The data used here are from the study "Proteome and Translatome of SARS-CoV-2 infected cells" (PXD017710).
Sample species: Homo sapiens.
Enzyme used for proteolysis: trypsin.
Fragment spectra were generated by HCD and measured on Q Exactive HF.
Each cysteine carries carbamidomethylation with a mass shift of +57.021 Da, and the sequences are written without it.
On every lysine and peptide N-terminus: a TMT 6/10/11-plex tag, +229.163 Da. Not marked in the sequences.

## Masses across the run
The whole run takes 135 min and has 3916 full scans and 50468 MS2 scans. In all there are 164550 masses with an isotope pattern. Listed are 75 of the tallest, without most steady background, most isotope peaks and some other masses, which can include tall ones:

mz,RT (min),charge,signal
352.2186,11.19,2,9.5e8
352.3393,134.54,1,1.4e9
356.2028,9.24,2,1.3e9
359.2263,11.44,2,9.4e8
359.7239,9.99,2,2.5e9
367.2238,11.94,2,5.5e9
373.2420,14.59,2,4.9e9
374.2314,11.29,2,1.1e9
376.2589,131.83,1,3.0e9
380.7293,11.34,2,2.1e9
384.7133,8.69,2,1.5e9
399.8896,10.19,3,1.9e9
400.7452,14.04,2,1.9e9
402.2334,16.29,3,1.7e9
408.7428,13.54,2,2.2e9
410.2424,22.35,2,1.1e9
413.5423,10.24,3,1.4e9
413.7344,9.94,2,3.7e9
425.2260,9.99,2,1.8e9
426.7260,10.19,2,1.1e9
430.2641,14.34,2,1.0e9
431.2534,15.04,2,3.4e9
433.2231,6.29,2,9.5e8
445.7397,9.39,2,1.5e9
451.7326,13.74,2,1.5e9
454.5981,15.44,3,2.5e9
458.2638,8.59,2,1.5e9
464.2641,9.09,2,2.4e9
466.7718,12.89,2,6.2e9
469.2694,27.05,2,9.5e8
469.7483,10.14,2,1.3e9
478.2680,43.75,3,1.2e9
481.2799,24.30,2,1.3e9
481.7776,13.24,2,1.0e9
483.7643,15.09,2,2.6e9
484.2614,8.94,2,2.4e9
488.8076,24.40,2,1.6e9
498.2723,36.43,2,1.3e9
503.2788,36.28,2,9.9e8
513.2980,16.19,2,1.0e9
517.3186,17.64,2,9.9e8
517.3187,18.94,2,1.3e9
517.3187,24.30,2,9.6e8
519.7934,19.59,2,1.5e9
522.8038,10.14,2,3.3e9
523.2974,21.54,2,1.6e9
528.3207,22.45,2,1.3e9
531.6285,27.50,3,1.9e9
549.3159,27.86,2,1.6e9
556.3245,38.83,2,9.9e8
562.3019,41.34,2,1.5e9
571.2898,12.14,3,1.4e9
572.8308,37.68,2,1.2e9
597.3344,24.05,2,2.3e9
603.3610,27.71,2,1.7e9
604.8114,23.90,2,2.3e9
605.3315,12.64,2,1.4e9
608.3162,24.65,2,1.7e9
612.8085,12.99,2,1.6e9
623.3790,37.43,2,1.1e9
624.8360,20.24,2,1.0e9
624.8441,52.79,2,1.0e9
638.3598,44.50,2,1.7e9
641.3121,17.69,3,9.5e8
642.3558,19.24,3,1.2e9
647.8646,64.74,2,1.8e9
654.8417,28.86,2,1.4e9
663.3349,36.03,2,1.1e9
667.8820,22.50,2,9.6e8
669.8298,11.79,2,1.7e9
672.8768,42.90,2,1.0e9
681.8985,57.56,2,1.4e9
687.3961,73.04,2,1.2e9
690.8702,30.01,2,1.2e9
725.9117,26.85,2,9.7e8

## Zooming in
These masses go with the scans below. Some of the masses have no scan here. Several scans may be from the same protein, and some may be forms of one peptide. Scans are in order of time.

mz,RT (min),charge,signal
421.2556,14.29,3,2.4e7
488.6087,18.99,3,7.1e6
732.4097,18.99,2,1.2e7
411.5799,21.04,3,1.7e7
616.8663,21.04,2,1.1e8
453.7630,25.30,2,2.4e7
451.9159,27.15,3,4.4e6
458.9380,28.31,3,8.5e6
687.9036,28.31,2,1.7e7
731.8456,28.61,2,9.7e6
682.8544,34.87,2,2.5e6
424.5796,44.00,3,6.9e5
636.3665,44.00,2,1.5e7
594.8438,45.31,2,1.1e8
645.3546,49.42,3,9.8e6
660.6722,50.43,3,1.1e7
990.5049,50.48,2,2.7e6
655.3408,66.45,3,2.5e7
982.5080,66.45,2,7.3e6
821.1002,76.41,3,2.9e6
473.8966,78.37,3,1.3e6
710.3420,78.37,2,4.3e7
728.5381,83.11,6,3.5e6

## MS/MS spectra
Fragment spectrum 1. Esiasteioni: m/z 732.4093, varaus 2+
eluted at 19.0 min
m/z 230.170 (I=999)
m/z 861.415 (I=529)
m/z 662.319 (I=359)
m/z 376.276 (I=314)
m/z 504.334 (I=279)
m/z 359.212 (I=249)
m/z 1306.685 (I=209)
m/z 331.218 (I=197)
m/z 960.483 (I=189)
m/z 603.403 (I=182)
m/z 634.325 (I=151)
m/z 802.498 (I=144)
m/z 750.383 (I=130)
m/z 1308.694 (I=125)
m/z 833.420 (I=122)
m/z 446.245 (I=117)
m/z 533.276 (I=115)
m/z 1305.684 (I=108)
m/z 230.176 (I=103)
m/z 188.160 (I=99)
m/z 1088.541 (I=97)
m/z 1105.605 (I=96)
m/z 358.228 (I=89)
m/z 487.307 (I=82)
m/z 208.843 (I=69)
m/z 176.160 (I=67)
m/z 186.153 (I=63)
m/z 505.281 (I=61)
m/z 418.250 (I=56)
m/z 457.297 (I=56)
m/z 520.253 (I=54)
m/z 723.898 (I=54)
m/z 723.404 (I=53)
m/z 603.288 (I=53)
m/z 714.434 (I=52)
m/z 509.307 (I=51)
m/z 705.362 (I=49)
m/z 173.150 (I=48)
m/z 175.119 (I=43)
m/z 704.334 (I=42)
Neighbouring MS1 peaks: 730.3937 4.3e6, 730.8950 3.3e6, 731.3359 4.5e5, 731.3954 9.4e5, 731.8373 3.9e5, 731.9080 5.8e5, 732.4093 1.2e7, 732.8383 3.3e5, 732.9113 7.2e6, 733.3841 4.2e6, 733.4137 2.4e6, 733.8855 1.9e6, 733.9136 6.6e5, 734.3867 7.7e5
Identified fragments: cleaved tag at 230.170, a1 at 331.218, b1 at 359.212, y1 at 376.276, a2 at 418.250, b2 at 446.245, y2-17 at 487.307, y2 at 504.334, a3 at 505.281, b3 at 533.276, y3 at 603.403, a4 at 634.325, b4 at 662.319, y4-17 at 714.434, prec-18^2+ at 723.404, prec-17^2+ at 723.898, y5 at 802.498, a6 at 833.420, b6 at 861.415, b7 at 960.483, b8 at 1088.541, y8 at 1105.605
Assignment: ESSEAQVQK 0.99
From: Protein PRRC2C (PRRC2C, Q9Y520)

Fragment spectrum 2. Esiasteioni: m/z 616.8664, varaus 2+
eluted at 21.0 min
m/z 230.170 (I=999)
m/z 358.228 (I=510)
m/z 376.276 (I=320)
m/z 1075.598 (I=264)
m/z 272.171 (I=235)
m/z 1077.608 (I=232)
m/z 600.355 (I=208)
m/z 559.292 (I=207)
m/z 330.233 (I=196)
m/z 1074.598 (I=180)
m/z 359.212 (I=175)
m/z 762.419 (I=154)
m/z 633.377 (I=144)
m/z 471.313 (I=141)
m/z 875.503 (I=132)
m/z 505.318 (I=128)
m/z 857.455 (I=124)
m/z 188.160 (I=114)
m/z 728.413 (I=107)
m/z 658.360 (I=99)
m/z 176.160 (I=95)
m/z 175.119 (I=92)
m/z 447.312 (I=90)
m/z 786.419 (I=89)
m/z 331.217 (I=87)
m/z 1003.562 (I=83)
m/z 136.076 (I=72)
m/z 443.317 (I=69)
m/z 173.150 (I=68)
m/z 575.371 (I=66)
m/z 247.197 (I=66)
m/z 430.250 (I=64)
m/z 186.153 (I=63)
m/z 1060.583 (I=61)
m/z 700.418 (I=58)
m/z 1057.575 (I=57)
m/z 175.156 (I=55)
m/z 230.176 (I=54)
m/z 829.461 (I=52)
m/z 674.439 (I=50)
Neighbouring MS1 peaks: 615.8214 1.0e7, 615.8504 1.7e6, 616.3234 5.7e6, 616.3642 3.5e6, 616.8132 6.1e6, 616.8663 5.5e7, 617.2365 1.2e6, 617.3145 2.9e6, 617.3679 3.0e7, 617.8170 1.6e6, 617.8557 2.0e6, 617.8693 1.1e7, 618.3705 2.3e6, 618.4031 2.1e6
Identified fragments: cleaved tag at 230.170, a1 at 331.217, b1 at 359.212, y1 at 376.276, b2 at 430.250, y2 at 447.312, b3 at 559.292, y3 at 575.371, b4 at 658.360, y4 at 674.439, b5 at 786.419, a6 at 829.461, b6 at 857.455
Assignment: EAEVQAK 0.98
From: Adapter SH3BGRL (SH3BGRL, O75368)

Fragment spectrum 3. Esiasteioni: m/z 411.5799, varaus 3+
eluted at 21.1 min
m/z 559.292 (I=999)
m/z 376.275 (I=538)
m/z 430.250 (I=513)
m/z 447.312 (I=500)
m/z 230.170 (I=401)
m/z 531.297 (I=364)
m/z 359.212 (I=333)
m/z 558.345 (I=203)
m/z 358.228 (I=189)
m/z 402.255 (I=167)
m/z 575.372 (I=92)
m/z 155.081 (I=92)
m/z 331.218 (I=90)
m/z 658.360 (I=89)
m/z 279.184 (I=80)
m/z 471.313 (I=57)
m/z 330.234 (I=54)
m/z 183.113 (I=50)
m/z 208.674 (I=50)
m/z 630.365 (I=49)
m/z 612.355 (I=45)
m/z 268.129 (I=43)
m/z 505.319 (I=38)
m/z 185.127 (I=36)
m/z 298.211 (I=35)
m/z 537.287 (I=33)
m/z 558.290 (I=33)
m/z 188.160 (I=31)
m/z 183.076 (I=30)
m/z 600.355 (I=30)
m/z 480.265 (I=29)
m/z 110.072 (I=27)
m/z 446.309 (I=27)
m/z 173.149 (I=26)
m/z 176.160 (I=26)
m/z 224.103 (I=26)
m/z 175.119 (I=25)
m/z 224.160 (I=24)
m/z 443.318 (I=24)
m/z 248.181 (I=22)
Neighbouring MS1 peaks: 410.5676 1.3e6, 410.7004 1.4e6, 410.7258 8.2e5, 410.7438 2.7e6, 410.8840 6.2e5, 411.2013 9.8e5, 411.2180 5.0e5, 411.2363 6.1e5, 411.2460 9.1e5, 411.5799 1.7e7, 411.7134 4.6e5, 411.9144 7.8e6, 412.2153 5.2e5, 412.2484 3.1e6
Same neutral mass as scan 2, in a different charge state and at about the same time. Recurring here: scan 2's b1, b2, b3, b4, y1, y2 and y3.
Identified fragments: y2^2+ at 224.160, cleaved tag at 230.170, a1 at 331.218, b1 at 359.212, y1 at 376.275, a2 at 402.255, b2 at 430.250, y2 at 447.312, a3 at 531.297, y3-17 at 558.345, b3 at 559.292, y3 at 575.372, a4 at 630.365, b4 at 658.360
Assignment: EAEVQAK 0.99
From: Adapter SH3BGRL (SH3BGRL, O75368)

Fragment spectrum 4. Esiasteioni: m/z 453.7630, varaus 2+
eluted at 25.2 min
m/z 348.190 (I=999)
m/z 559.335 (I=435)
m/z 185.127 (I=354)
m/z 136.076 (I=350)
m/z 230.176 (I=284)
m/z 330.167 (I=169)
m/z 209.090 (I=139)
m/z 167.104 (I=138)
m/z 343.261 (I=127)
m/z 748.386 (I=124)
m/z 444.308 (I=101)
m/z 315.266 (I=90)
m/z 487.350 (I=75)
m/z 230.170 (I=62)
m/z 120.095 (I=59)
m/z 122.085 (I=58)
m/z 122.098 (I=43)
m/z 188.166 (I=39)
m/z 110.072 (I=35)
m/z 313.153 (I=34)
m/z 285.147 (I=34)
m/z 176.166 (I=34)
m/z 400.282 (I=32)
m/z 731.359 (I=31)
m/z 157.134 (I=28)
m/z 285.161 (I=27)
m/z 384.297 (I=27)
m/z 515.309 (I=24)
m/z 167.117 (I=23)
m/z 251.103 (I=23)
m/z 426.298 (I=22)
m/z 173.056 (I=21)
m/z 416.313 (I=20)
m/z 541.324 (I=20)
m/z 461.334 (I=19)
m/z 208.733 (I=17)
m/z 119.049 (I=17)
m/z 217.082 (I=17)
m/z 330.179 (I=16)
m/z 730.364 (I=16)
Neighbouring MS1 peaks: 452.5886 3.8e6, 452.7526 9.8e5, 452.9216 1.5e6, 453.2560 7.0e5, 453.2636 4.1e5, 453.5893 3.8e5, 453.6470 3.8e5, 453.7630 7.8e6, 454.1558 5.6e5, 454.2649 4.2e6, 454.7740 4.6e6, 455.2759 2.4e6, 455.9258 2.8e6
Identified fragments: nothing assigned
Assignment: unassigned

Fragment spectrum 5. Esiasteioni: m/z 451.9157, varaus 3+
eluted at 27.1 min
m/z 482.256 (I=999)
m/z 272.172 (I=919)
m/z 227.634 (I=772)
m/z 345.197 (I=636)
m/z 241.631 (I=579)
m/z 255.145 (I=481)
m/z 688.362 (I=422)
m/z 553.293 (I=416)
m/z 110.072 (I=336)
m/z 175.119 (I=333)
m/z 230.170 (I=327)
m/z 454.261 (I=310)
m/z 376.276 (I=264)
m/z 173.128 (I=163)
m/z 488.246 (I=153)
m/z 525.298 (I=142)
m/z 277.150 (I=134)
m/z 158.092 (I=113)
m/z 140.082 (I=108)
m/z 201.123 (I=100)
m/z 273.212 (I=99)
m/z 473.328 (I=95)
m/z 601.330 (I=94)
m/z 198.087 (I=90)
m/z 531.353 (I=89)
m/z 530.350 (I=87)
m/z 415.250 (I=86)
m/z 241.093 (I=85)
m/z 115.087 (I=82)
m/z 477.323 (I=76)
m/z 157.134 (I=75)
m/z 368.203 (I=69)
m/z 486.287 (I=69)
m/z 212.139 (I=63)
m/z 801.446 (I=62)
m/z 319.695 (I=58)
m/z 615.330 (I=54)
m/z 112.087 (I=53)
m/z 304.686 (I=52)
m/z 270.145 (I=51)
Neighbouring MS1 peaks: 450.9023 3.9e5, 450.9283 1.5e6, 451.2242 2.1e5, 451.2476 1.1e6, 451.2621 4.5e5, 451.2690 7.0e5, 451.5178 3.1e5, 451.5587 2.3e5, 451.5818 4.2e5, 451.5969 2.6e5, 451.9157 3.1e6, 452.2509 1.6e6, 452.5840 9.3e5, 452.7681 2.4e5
Identified fragments: immonium H at 110.072, immonium R-17 at 112.087, y1-17 at 158.092, internal IS-28 at 173.128, y1 at 175.119, internal IS at 201.123, cleaved tag at 230.170, b2^2+ at 241.631, y2-17 at 255.145, y2 at 272.172, b3^2+ at 277.150, b1 at 345.197, b5-18^2+ at 368.203, a2 at 454.261, b2 at 482.256, y4 at 488.246, a3 at 525.298, b3 at 553.293, y5 at 601.330, y6 at 688.362, y7 at 801.446
Assignment: DHAISLSEPR 0.99
From: Protein PRRC2C (PRRC2C, Q9Y520)

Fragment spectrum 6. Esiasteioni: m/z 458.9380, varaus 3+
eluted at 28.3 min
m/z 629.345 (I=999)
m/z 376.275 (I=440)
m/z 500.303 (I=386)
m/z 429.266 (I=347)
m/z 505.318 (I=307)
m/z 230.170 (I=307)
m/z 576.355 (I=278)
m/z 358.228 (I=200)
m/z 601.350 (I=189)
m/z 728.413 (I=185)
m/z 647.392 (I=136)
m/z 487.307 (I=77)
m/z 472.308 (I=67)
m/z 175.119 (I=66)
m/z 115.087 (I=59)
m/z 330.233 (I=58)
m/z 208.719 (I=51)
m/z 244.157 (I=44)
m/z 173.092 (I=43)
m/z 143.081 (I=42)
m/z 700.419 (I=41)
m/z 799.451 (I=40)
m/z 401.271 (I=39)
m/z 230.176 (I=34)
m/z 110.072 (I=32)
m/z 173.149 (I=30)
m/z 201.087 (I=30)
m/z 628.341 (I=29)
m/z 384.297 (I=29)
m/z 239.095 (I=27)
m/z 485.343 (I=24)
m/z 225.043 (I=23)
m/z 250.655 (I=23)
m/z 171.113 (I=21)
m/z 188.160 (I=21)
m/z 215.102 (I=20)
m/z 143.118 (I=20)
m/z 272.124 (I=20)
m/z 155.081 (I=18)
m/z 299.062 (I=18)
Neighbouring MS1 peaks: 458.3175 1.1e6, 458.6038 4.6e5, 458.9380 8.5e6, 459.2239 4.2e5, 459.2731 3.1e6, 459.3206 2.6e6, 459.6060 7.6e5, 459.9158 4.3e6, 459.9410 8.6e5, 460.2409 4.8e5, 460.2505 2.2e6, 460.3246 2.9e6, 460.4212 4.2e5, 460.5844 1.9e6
Identified fragments: internal AA-28 at 115.087, internal AA at 143.081, internal VA-28 at 143.118, internal VA at 171.113, internal AE-28 at 173.092, internal AE at 201.087, cleaved tag at 230.170, y2-18^2+ at 244.157, internal AAE at 272.124, a1 at 330.233, b1 at 358.228, y1 at 376.275, a2 at 401.271, b2 at 429.266, a3 at 472.308, y2-18 at 487.307, b3 at 500.303, y2 at 505.318, y3 at 576.355, a4 at 601.350, b4 at 629.345, y4 at 647.392, a5 at 700.419, b5 at 728.413, b6 at 799.451
Assignment: QAAEVAAEK 0.99
From: Pre-mRNA-splicing factor RBM22 (RBM22, Q9NW64)

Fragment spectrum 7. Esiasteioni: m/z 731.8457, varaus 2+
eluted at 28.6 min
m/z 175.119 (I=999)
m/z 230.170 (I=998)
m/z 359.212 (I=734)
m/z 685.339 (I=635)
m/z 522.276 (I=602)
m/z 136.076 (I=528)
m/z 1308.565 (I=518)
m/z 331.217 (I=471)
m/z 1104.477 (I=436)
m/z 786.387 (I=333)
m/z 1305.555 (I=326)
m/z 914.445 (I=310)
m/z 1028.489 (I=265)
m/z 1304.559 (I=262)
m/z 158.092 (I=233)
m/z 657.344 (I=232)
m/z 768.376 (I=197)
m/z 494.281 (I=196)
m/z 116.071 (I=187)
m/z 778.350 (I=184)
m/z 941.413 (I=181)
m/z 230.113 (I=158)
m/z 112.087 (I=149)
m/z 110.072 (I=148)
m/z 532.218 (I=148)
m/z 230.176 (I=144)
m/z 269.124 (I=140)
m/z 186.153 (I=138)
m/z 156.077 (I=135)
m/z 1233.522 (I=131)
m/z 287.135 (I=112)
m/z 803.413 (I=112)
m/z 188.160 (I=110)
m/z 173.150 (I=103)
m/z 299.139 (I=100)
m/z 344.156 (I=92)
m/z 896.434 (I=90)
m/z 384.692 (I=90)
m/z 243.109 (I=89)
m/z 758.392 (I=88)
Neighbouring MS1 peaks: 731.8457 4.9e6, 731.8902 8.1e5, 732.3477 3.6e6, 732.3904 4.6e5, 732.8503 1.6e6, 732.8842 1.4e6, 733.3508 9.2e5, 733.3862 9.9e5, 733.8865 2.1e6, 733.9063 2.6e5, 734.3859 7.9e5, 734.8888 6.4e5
Identified fragments: immonium R-17 at 112.087, immonium Y at 136.076, y1-17 at 158.092, y1 at 175.119, internal TQ at 230.113, cleaved tag at 230.170, internal QN at 243.109, y2-17 at 287.135, a1 at 331.217, internal TQN at 344.156, b1 at 359.212, a2 at 494.281, b2 at 522.276, y4-17 at 532.218, a3 at 657.344, b3 at 685.339, a4 at 758.392, b4-18 at 768.376, y6 at 778.350, b4 at 786.387, b5-18 at 896.434, b5 at 914.445, y7 at 941.413, b6 at 1028.489, y8 at 1104.477
Assignment: EYYTQNMER 0.99
From: Pre-mRNA-splicing factor RBM22 (RBM22, Q9NW64)

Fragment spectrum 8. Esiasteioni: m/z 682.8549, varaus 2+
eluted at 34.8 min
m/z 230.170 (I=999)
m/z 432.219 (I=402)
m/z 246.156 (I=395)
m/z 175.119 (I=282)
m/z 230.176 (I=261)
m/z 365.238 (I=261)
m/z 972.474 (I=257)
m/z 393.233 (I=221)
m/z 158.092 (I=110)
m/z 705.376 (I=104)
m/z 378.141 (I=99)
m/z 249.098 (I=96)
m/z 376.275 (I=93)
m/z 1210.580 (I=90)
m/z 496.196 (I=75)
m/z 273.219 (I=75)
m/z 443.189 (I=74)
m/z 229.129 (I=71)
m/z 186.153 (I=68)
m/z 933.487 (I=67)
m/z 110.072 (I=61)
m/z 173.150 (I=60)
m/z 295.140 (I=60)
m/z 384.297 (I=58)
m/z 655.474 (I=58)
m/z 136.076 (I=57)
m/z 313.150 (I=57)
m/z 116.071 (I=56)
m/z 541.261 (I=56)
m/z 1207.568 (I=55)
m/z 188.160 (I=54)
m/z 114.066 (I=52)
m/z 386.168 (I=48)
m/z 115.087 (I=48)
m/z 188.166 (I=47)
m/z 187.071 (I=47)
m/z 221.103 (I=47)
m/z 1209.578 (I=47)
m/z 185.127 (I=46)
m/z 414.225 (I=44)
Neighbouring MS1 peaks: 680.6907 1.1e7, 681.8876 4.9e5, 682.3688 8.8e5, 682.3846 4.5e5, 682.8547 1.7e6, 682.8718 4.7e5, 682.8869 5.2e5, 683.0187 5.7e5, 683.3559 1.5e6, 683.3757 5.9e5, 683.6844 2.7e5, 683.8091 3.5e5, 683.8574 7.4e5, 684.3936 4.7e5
Identified fragments: immonium Y at 136.076, y1-17 at 158.092, y1 at 175.119, internal GE at 187.071, y2-17 at 229.129, cleaved tag at 230.170, y2 at 246.156, internal PSQ-18 at 295.140, internal PSQ at 313.150, a1 at 365.238, b1 at 393.233, y4 at 432.219, internal PSQLD at 541.261, b4 at 705.376, b6 at 933.487, y9 at 972.474
Assignment: YPSQLDGEAR 0.99
From: USP6 N-terminal-like protein (USP6NL, Q92738)

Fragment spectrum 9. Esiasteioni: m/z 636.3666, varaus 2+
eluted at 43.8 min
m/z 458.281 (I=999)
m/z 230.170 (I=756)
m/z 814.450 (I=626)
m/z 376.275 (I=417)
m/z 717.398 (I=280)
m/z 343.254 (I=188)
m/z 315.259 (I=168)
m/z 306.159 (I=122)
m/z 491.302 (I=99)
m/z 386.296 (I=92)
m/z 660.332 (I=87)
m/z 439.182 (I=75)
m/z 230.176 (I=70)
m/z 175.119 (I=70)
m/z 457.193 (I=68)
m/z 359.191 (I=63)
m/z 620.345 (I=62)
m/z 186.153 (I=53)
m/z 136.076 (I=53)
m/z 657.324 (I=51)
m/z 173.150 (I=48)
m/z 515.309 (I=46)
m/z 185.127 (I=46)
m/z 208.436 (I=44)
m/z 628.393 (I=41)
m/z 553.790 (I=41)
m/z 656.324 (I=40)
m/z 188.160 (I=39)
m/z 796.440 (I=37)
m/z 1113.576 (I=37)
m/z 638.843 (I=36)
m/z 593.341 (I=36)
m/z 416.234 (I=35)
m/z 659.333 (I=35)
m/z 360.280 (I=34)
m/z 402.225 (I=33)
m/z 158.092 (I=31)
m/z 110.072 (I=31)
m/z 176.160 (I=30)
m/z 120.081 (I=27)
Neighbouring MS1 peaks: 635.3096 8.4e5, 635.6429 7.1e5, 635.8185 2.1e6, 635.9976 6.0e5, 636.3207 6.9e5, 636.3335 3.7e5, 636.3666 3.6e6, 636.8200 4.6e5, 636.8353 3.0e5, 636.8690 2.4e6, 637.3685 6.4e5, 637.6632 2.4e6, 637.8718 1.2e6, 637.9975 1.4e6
Identified fragments: cleaved tag at 230.170, a1 at 315.259, b1 at 343.254, y1 at 376.275, internal DPPE at 439.182, b2 at 458.281, y2 at 491.302, y3 at 620.345, y4 at 717.398, y5-18 at 796.440, y5 at 814.450
Assignment: LDPPEDK 0.99
From: Pre-mRNA-splicing factor RBM22 (RBM22, Q9NW64)

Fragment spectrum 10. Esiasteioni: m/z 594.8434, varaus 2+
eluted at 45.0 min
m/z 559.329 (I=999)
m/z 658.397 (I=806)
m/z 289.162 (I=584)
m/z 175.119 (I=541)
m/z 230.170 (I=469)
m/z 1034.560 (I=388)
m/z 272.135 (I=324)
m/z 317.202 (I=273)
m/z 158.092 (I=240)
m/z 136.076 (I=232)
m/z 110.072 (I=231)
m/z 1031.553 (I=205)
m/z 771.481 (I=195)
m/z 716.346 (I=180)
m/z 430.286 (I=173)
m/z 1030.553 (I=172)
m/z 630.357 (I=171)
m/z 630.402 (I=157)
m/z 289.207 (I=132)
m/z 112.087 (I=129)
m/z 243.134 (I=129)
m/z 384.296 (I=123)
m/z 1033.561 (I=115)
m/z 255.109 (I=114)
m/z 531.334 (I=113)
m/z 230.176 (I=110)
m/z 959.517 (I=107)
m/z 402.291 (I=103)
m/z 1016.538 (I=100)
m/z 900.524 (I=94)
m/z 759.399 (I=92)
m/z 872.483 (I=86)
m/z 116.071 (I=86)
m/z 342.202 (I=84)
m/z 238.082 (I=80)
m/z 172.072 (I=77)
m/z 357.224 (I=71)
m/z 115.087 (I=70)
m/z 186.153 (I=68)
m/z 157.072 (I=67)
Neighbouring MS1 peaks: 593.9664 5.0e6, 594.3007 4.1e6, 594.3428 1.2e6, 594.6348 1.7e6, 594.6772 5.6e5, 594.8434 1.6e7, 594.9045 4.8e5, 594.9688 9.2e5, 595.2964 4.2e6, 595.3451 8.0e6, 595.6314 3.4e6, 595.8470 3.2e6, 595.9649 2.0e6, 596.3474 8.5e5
Identified fragments: immonium R-17 at 112.087, y1-17 at 158.092, y1 at 175.119, cleaved tag at 230.170, internal IE at 243.134, y2-17 at 272.135, y2 at 289.162, a1 at 289.207, b1 at 317.202, internal IEV at 342.202, a2 at 402.291, b2 at 430.286, a3 at 531.334, b3 at 559.329, y5 at 630.357, a4 at 630.402, b4 at 658.397, y6 at 759.399, b5 at 771.481, y7 at 872.483, b6 at 900.524
Assignment: SIEVIENR 0.99
From: Nuclear autoantigenic sperm protein (NASP, P49321)

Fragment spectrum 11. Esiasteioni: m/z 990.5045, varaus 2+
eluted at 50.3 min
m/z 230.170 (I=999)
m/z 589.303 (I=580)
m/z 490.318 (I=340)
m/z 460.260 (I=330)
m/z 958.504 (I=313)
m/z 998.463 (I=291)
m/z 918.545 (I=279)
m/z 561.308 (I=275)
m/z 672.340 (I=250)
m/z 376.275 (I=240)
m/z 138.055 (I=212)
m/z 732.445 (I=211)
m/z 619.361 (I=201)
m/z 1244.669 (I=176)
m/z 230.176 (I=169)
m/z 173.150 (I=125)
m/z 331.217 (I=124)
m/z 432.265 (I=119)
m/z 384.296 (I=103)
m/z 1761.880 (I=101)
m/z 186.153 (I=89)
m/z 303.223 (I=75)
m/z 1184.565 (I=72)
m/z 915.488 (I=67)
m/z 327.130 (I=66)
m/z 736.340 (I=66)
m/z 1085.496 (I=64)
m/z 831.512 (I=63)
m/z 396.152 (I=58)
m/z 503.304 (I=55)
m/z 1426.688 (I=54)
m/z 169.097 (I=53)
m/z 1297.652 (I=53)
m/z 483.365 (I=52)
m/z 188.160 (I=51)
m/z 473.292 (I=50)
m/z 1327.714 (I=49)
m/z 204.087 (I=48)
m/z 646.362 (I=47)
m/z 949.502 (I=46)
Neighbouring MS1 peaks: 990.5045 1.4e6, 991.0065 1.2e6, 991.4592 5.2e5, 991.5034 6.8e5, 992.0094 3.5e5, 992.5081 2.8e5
Identified fragments: cleaved tag at 230.170, a1 at 303.223, internal PND at 327.130, b1 at 331.217, y1 at 376.275, a2 at 432.265, b2 at 460.260, y2-17 at 473.292, y2 at 490.318, a3 at 561.308, b3 at 589.303, y3 at 619.361, b4-64 at 672.340, y4 at 732.445, b4 at 736.340, y5 at 831.512, y6 at 918.545, prec-64^2+ at 958.504, b7-64 at 998.463, b8-64 at 1085.496, b9-64 at 1184.565, y9 at 1244.669, b10-64 at 1297.652, y10-64 at 1327.714, b11-64 at 1426.688
Assignment: TEEM[Oxidation]PNDSVLENK 0.99
From: Nuclear autoantigenic sperm protein (NASP, P49321)

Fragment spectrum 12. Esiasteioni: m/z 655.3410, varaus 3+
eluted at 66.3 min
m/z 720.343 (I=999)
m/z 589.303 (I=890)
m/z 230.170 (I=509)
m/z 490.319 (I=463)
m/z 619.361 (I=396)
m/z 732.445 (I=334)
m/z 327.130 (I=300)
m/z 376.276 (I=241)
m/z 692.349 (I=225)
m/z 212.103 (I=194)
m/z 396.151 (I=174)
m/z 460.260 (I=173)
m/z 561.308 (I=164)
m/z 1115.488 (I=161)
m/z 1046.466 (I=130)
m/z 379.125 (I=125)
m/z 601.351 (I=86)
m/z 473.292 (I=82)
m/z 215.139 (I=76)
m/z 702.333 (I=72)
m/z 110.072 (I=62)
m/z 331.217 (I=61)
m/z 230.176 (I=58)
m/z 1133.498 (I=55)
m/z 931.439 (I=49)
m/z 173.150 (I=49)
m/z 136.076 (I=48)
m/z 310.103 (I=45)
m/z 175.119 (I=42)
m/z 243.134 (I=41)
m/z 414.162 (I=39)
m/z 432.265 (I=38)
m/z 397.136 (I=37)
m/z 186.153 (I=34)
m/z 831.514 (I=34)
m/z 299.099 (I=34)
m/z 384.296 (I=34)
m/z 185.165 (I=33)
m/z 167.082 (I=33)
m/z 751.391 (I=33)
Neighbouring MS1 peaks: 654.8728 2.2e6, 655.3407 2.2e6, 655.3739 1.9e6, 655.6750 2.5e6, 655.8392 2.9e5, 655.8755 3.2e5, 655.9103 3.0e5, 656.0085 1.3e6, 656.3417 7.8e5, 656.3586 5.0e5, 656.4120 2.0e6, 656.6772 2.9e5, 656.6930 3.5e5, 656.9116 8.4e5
Compared with scan 11, the neutral mass is about 15.99 Da lighter. Shared peaks include scan 11's b1, b2, b3, y1, y2, y3, y4 and y5. Shifted by that mass: scan 11's b4 to 720.343.
Identified fragments: internal PN at 212.103, internal LE-28 at 215.139, cleaved tag at 230.170, internal LE at 243.134, internal PND at 327.130, b1 at 331.217, y1 at 376.276, internal PNDS at 414.162, a2 at 432.265, b2 at 460.260, y2-17 at 473.292, y2 at 490.319, a3 at 561.308, b3 at 589.303, y3-18 at 601.351, y3 at 619.361, a4 at 692.349, b4-18 at 702.333, b4 at 720.343, y4 at 732.445, y5 at 831.514, b6 at 931.439, b7 at 1046.466, b8-18 at 1115.488, b8 at 1133.498
Assignment: TEEMPNDSVLENK 0.99
From: Nuclear autoantigenic sperm protein (NASP, P49321)

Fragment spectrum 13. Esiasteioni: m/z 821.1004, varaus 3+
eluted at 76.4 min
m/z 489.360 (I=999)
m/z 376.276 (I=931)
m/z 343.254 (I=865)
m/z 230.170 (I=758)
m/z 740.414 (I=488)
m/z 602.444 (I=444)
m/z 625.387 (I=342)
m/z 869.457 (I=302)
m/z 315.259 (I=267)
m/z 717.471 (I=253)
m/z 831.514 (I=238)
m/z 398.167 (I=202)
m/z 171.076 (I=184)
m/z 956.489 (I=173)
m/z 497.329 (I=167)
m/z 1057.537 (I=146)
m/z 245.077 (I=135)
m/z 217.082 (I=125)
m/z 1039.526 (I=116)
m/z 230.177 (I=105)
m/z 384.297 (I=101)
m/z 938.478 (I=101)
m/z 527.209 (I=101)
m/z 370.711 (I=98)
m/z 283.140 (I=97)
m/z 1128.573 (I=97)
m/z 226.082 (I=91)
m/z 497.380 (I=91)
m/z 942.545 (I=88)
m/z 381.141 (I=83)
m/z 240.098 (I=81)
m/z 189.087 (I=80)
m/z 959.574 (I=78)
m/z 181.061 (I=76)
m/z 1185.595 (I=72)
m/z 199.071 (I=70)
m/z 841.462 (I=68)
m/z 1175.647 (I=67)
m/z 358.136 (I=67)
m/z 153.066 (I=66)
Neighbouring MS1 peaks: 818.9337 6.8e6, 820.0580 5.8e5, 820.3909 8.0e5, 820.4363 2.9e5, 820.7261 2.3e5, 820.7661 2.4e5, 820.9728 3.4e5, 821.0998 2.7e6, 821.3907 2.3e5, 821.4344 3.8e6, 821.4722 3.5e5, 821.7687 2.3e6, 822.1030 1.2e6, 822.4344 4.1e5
Identified fragments: internal ST-18 at 171.076, internal ST at 189.087, internal ES-18 at 199.071, internal ES at 217.082, cleaved tag at 230.170, internal DE at 245.077, internal PGQ at 283.140, a1 at 315.259, b1 at 343.254, internal QND at 358.136, y1 at 376.276, internal PGQD at 398.167, y2 at 489.360, b3 at 497.329, internal PGQDE at 527.209, y3 at 602.444, b4 at 625.387, y4 at 717.471, b5 at 740.414, y5 at 831.514, a6 at 841.462, b6 at 869.457, b7-18 at 938.478, y6-17 at 942.545, b7 at 956.489, y6 at 959.574, b8-18 at 1039.526, b8 at 1057.537, b9 at 1128.573, y8 at 1175.647, b10 at 1185.595
Assignment: LPGQDESTAGTSEQNDILK 0.99
From: Protein PRRC2C (PRRC2C, Q9Y520)

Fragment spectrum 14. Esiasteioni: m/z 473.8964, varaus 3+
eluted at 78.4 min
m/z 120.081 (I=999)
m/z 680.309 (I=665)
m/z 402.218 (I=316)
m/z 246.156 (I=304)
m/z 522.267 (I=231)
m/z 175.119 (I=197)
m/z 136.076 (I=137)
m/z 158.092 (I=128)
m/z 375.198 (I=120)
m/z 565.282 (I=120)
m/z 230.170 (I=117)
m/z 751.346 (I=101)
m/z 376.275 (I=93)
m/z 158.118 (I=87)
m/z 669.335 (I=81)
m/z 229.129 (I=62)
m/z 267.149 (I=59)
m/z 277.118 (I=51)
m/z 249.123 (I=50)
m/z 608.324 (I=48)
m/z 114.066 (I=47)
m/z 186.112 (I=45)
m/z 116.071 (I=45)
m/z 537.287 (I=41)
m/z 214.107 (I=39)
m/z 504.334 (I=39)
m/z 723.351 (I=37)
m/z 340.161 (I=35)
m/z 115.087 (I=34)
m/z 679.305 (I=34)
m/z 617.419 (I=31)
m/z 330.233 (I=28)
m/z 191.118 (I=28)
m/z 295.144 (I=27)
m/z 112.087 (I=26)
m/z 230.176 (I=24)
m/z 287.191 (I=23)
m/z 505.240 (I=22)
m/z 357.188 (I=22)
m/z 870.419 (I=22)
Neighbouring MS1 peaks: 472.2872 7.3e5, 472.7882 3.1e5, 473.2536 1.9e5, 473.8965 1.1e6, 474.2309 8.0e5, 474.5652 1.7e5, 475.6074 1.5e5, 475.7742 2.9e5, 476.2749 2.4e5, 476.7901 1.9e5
Identified fragments: immonium R-17 at 112.087, immonium F at 120.081, immonium Y at 136.076, y1-17 at 158.092, y1 at 175.119, y2-17 at 229.129, cleaved tag at 230.170, y2 at 246.156, internal FE-28 at 249.123, internal FF-28 at 267.149, internal FE at 277.118, b1 at 287.191, internal FF at 295.144, y8^3+ at 340.161, y3-18 at 357.188, y3 at 375.198, b2 at 402.218, y4-17 at 505.240, y4 at 522.267, a3 at 537.287, b3 at 565.282, y5 at 669.335, b4 at 680.309, y6-17 at 723.351, b5 at 751.346
Assignment: GDYDAFFEAR 0.99
From: Adapter SH3BGRL (SH3BGRL, O75368)

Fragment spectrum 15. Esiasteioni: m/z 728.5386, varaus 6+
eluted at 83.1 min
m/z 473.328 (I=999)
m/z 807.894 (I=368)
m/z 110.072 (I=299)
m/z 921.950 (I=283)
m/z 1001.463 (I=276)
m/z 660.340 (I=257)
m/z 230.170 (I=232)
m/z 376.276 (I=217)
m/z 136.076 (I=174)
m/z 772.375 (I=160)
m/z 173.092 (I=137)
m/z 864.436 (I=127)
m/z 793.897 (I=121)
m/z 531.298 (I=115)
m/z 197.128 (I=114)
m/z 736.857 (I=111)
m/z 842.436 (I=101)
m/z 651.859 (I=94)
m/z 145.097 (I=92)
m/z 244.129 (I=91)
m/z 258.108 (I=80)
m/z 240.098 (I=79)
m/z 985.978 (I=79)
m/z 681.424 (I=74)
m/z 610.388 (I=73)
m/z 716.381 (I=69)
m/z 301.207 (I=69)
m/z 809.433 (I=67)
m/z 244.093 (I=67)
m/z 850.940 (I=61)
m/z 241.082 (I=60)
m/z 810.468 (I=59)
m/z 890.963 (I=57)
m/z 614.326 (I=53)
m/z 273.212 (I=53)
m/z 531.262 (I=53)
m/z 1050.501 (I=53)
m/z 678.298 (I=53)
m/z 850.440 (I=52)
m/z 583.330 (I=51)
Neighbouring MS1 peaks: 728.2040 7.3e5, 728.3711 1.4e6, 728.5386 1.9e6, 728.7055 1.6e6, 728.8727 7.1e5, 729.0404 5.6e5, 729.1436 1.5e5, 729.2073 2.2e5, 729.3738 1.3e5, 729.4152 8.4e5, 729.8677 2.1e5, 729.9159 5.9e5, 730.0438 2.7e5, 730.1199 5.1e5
Identified fragments: immonium H at 110.072, immonium Y at 136.076, internal TA-28 at 145.097, internal TA at 173.092, cleaved tag at 230.170, internal QE-18 at 240.098, internal DQ at 244.093, internal TAA at 244.129, internal QE at 258.108, a1 at 273.212, b1 at 301.207, y1 at 376.276, y2 at 473.328, b3 at 531.298, y8^2+ at 583.330, y3 at 610.388, y9^2+ at 651.859, b4 at 660.340, y4 at 681.424, y10^2+ at 716.381, b11^2+ at 736.857, b12^2+ at 772.375, b13^2+ at 807.894, y12^2+ at 809.433, y5 at 810.468, b14^2+ at 864.436, y13^2+ at 890.963, b15^2+ at 921.950, b16^2+ at 985.978, b7 at 1001.463, b17^2+ at 1050.501
Assignment: ATEEPEDVRSEAALDQEQITAAYSVEHNQLEAHPK via the M+2 peak 0.98
From: Protein PRRC2C (PRRC2C, Q9Y520)

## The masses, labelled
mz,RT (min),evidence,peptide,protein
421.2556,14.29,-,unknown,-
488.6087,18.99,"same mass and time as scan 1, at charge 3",ESSEAQVQK,PRRC2C
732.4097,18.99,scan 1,ESSEAQVQK,PRRC2C
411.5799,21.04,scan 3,EAEVQAK,SH3BGRL
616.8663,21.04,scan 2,EAEVQAK,SH3BGRL
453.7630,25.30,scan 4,unknown,-
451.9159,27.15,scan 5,DHAISLSEPR,PRRC2C
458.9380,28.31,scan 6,QAAEVAAEK,RBM22
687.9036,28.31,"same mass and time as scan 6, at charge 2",QAAEVAAEK,RBM22
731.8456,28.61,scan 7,EYYTQNMER,RBM22
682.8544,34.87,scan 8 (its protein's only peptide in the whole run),YPSQLDGEAR,USP6NL (rests on one peptide)
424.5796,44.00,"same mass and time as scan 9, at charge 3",LDPPEDK,RBM22
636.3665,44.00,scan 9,LDPPEDK,RBM22
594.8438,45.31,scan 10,SIEVIENR,NASP
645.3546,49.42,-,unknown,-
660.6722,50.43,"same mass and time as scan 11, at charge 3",TEEM[Oxidation]PNDSVLENK,NASP
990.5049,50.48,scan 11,TEEM[Oxidation]PNDSVLENK,NASP
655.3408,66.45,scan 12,TEEMPNDSVLENK,NASP
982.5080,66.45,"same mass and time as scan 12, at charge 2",TEEMPNDSVLENK,NASP
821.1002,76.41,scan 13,LPGQDESTAGTSEQNDILK,PRRC2C
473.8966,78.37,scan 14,GDYDAFFEAR,SH3BGRL
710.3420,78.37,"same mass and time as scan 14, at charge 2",GDYDAFFEAR,SH3BGRL
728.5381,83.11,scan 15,ATEEPEDVRSEAALDQEQITAAYSVEHNQLEAHPK via the M+2 peak,PRRC2C

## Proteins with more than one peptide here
- Scans 1, 5, 13 and 15: 4 peptides of Protein PRRC2C (PRRC2C, Q9Y520). These scans cover residues 197-215, 795-804, 825-859 and 865-873 of its 2896 residues.
- Scans 2, 3 and 14: 2 peptides of Adapter SH3BGRL (SH3BGRL, O75368). These scans cover residues 77-86 and 105-111 of its 114 residues.
- Scans 6, 7 and 9: 3 peptides of Pre-mRNA-splicing factor RBM22 (RBM22, Q9NW64). These scans cover residues 115-123, 223-229 and 278-286 of its 420 residues.
- Scans 10, 11 and 12: 2 peptides of Nuclear autoantigenic sperm protein (NASP, P49321). These scans cover residues 490-502 and 610-617 of its 788 residues.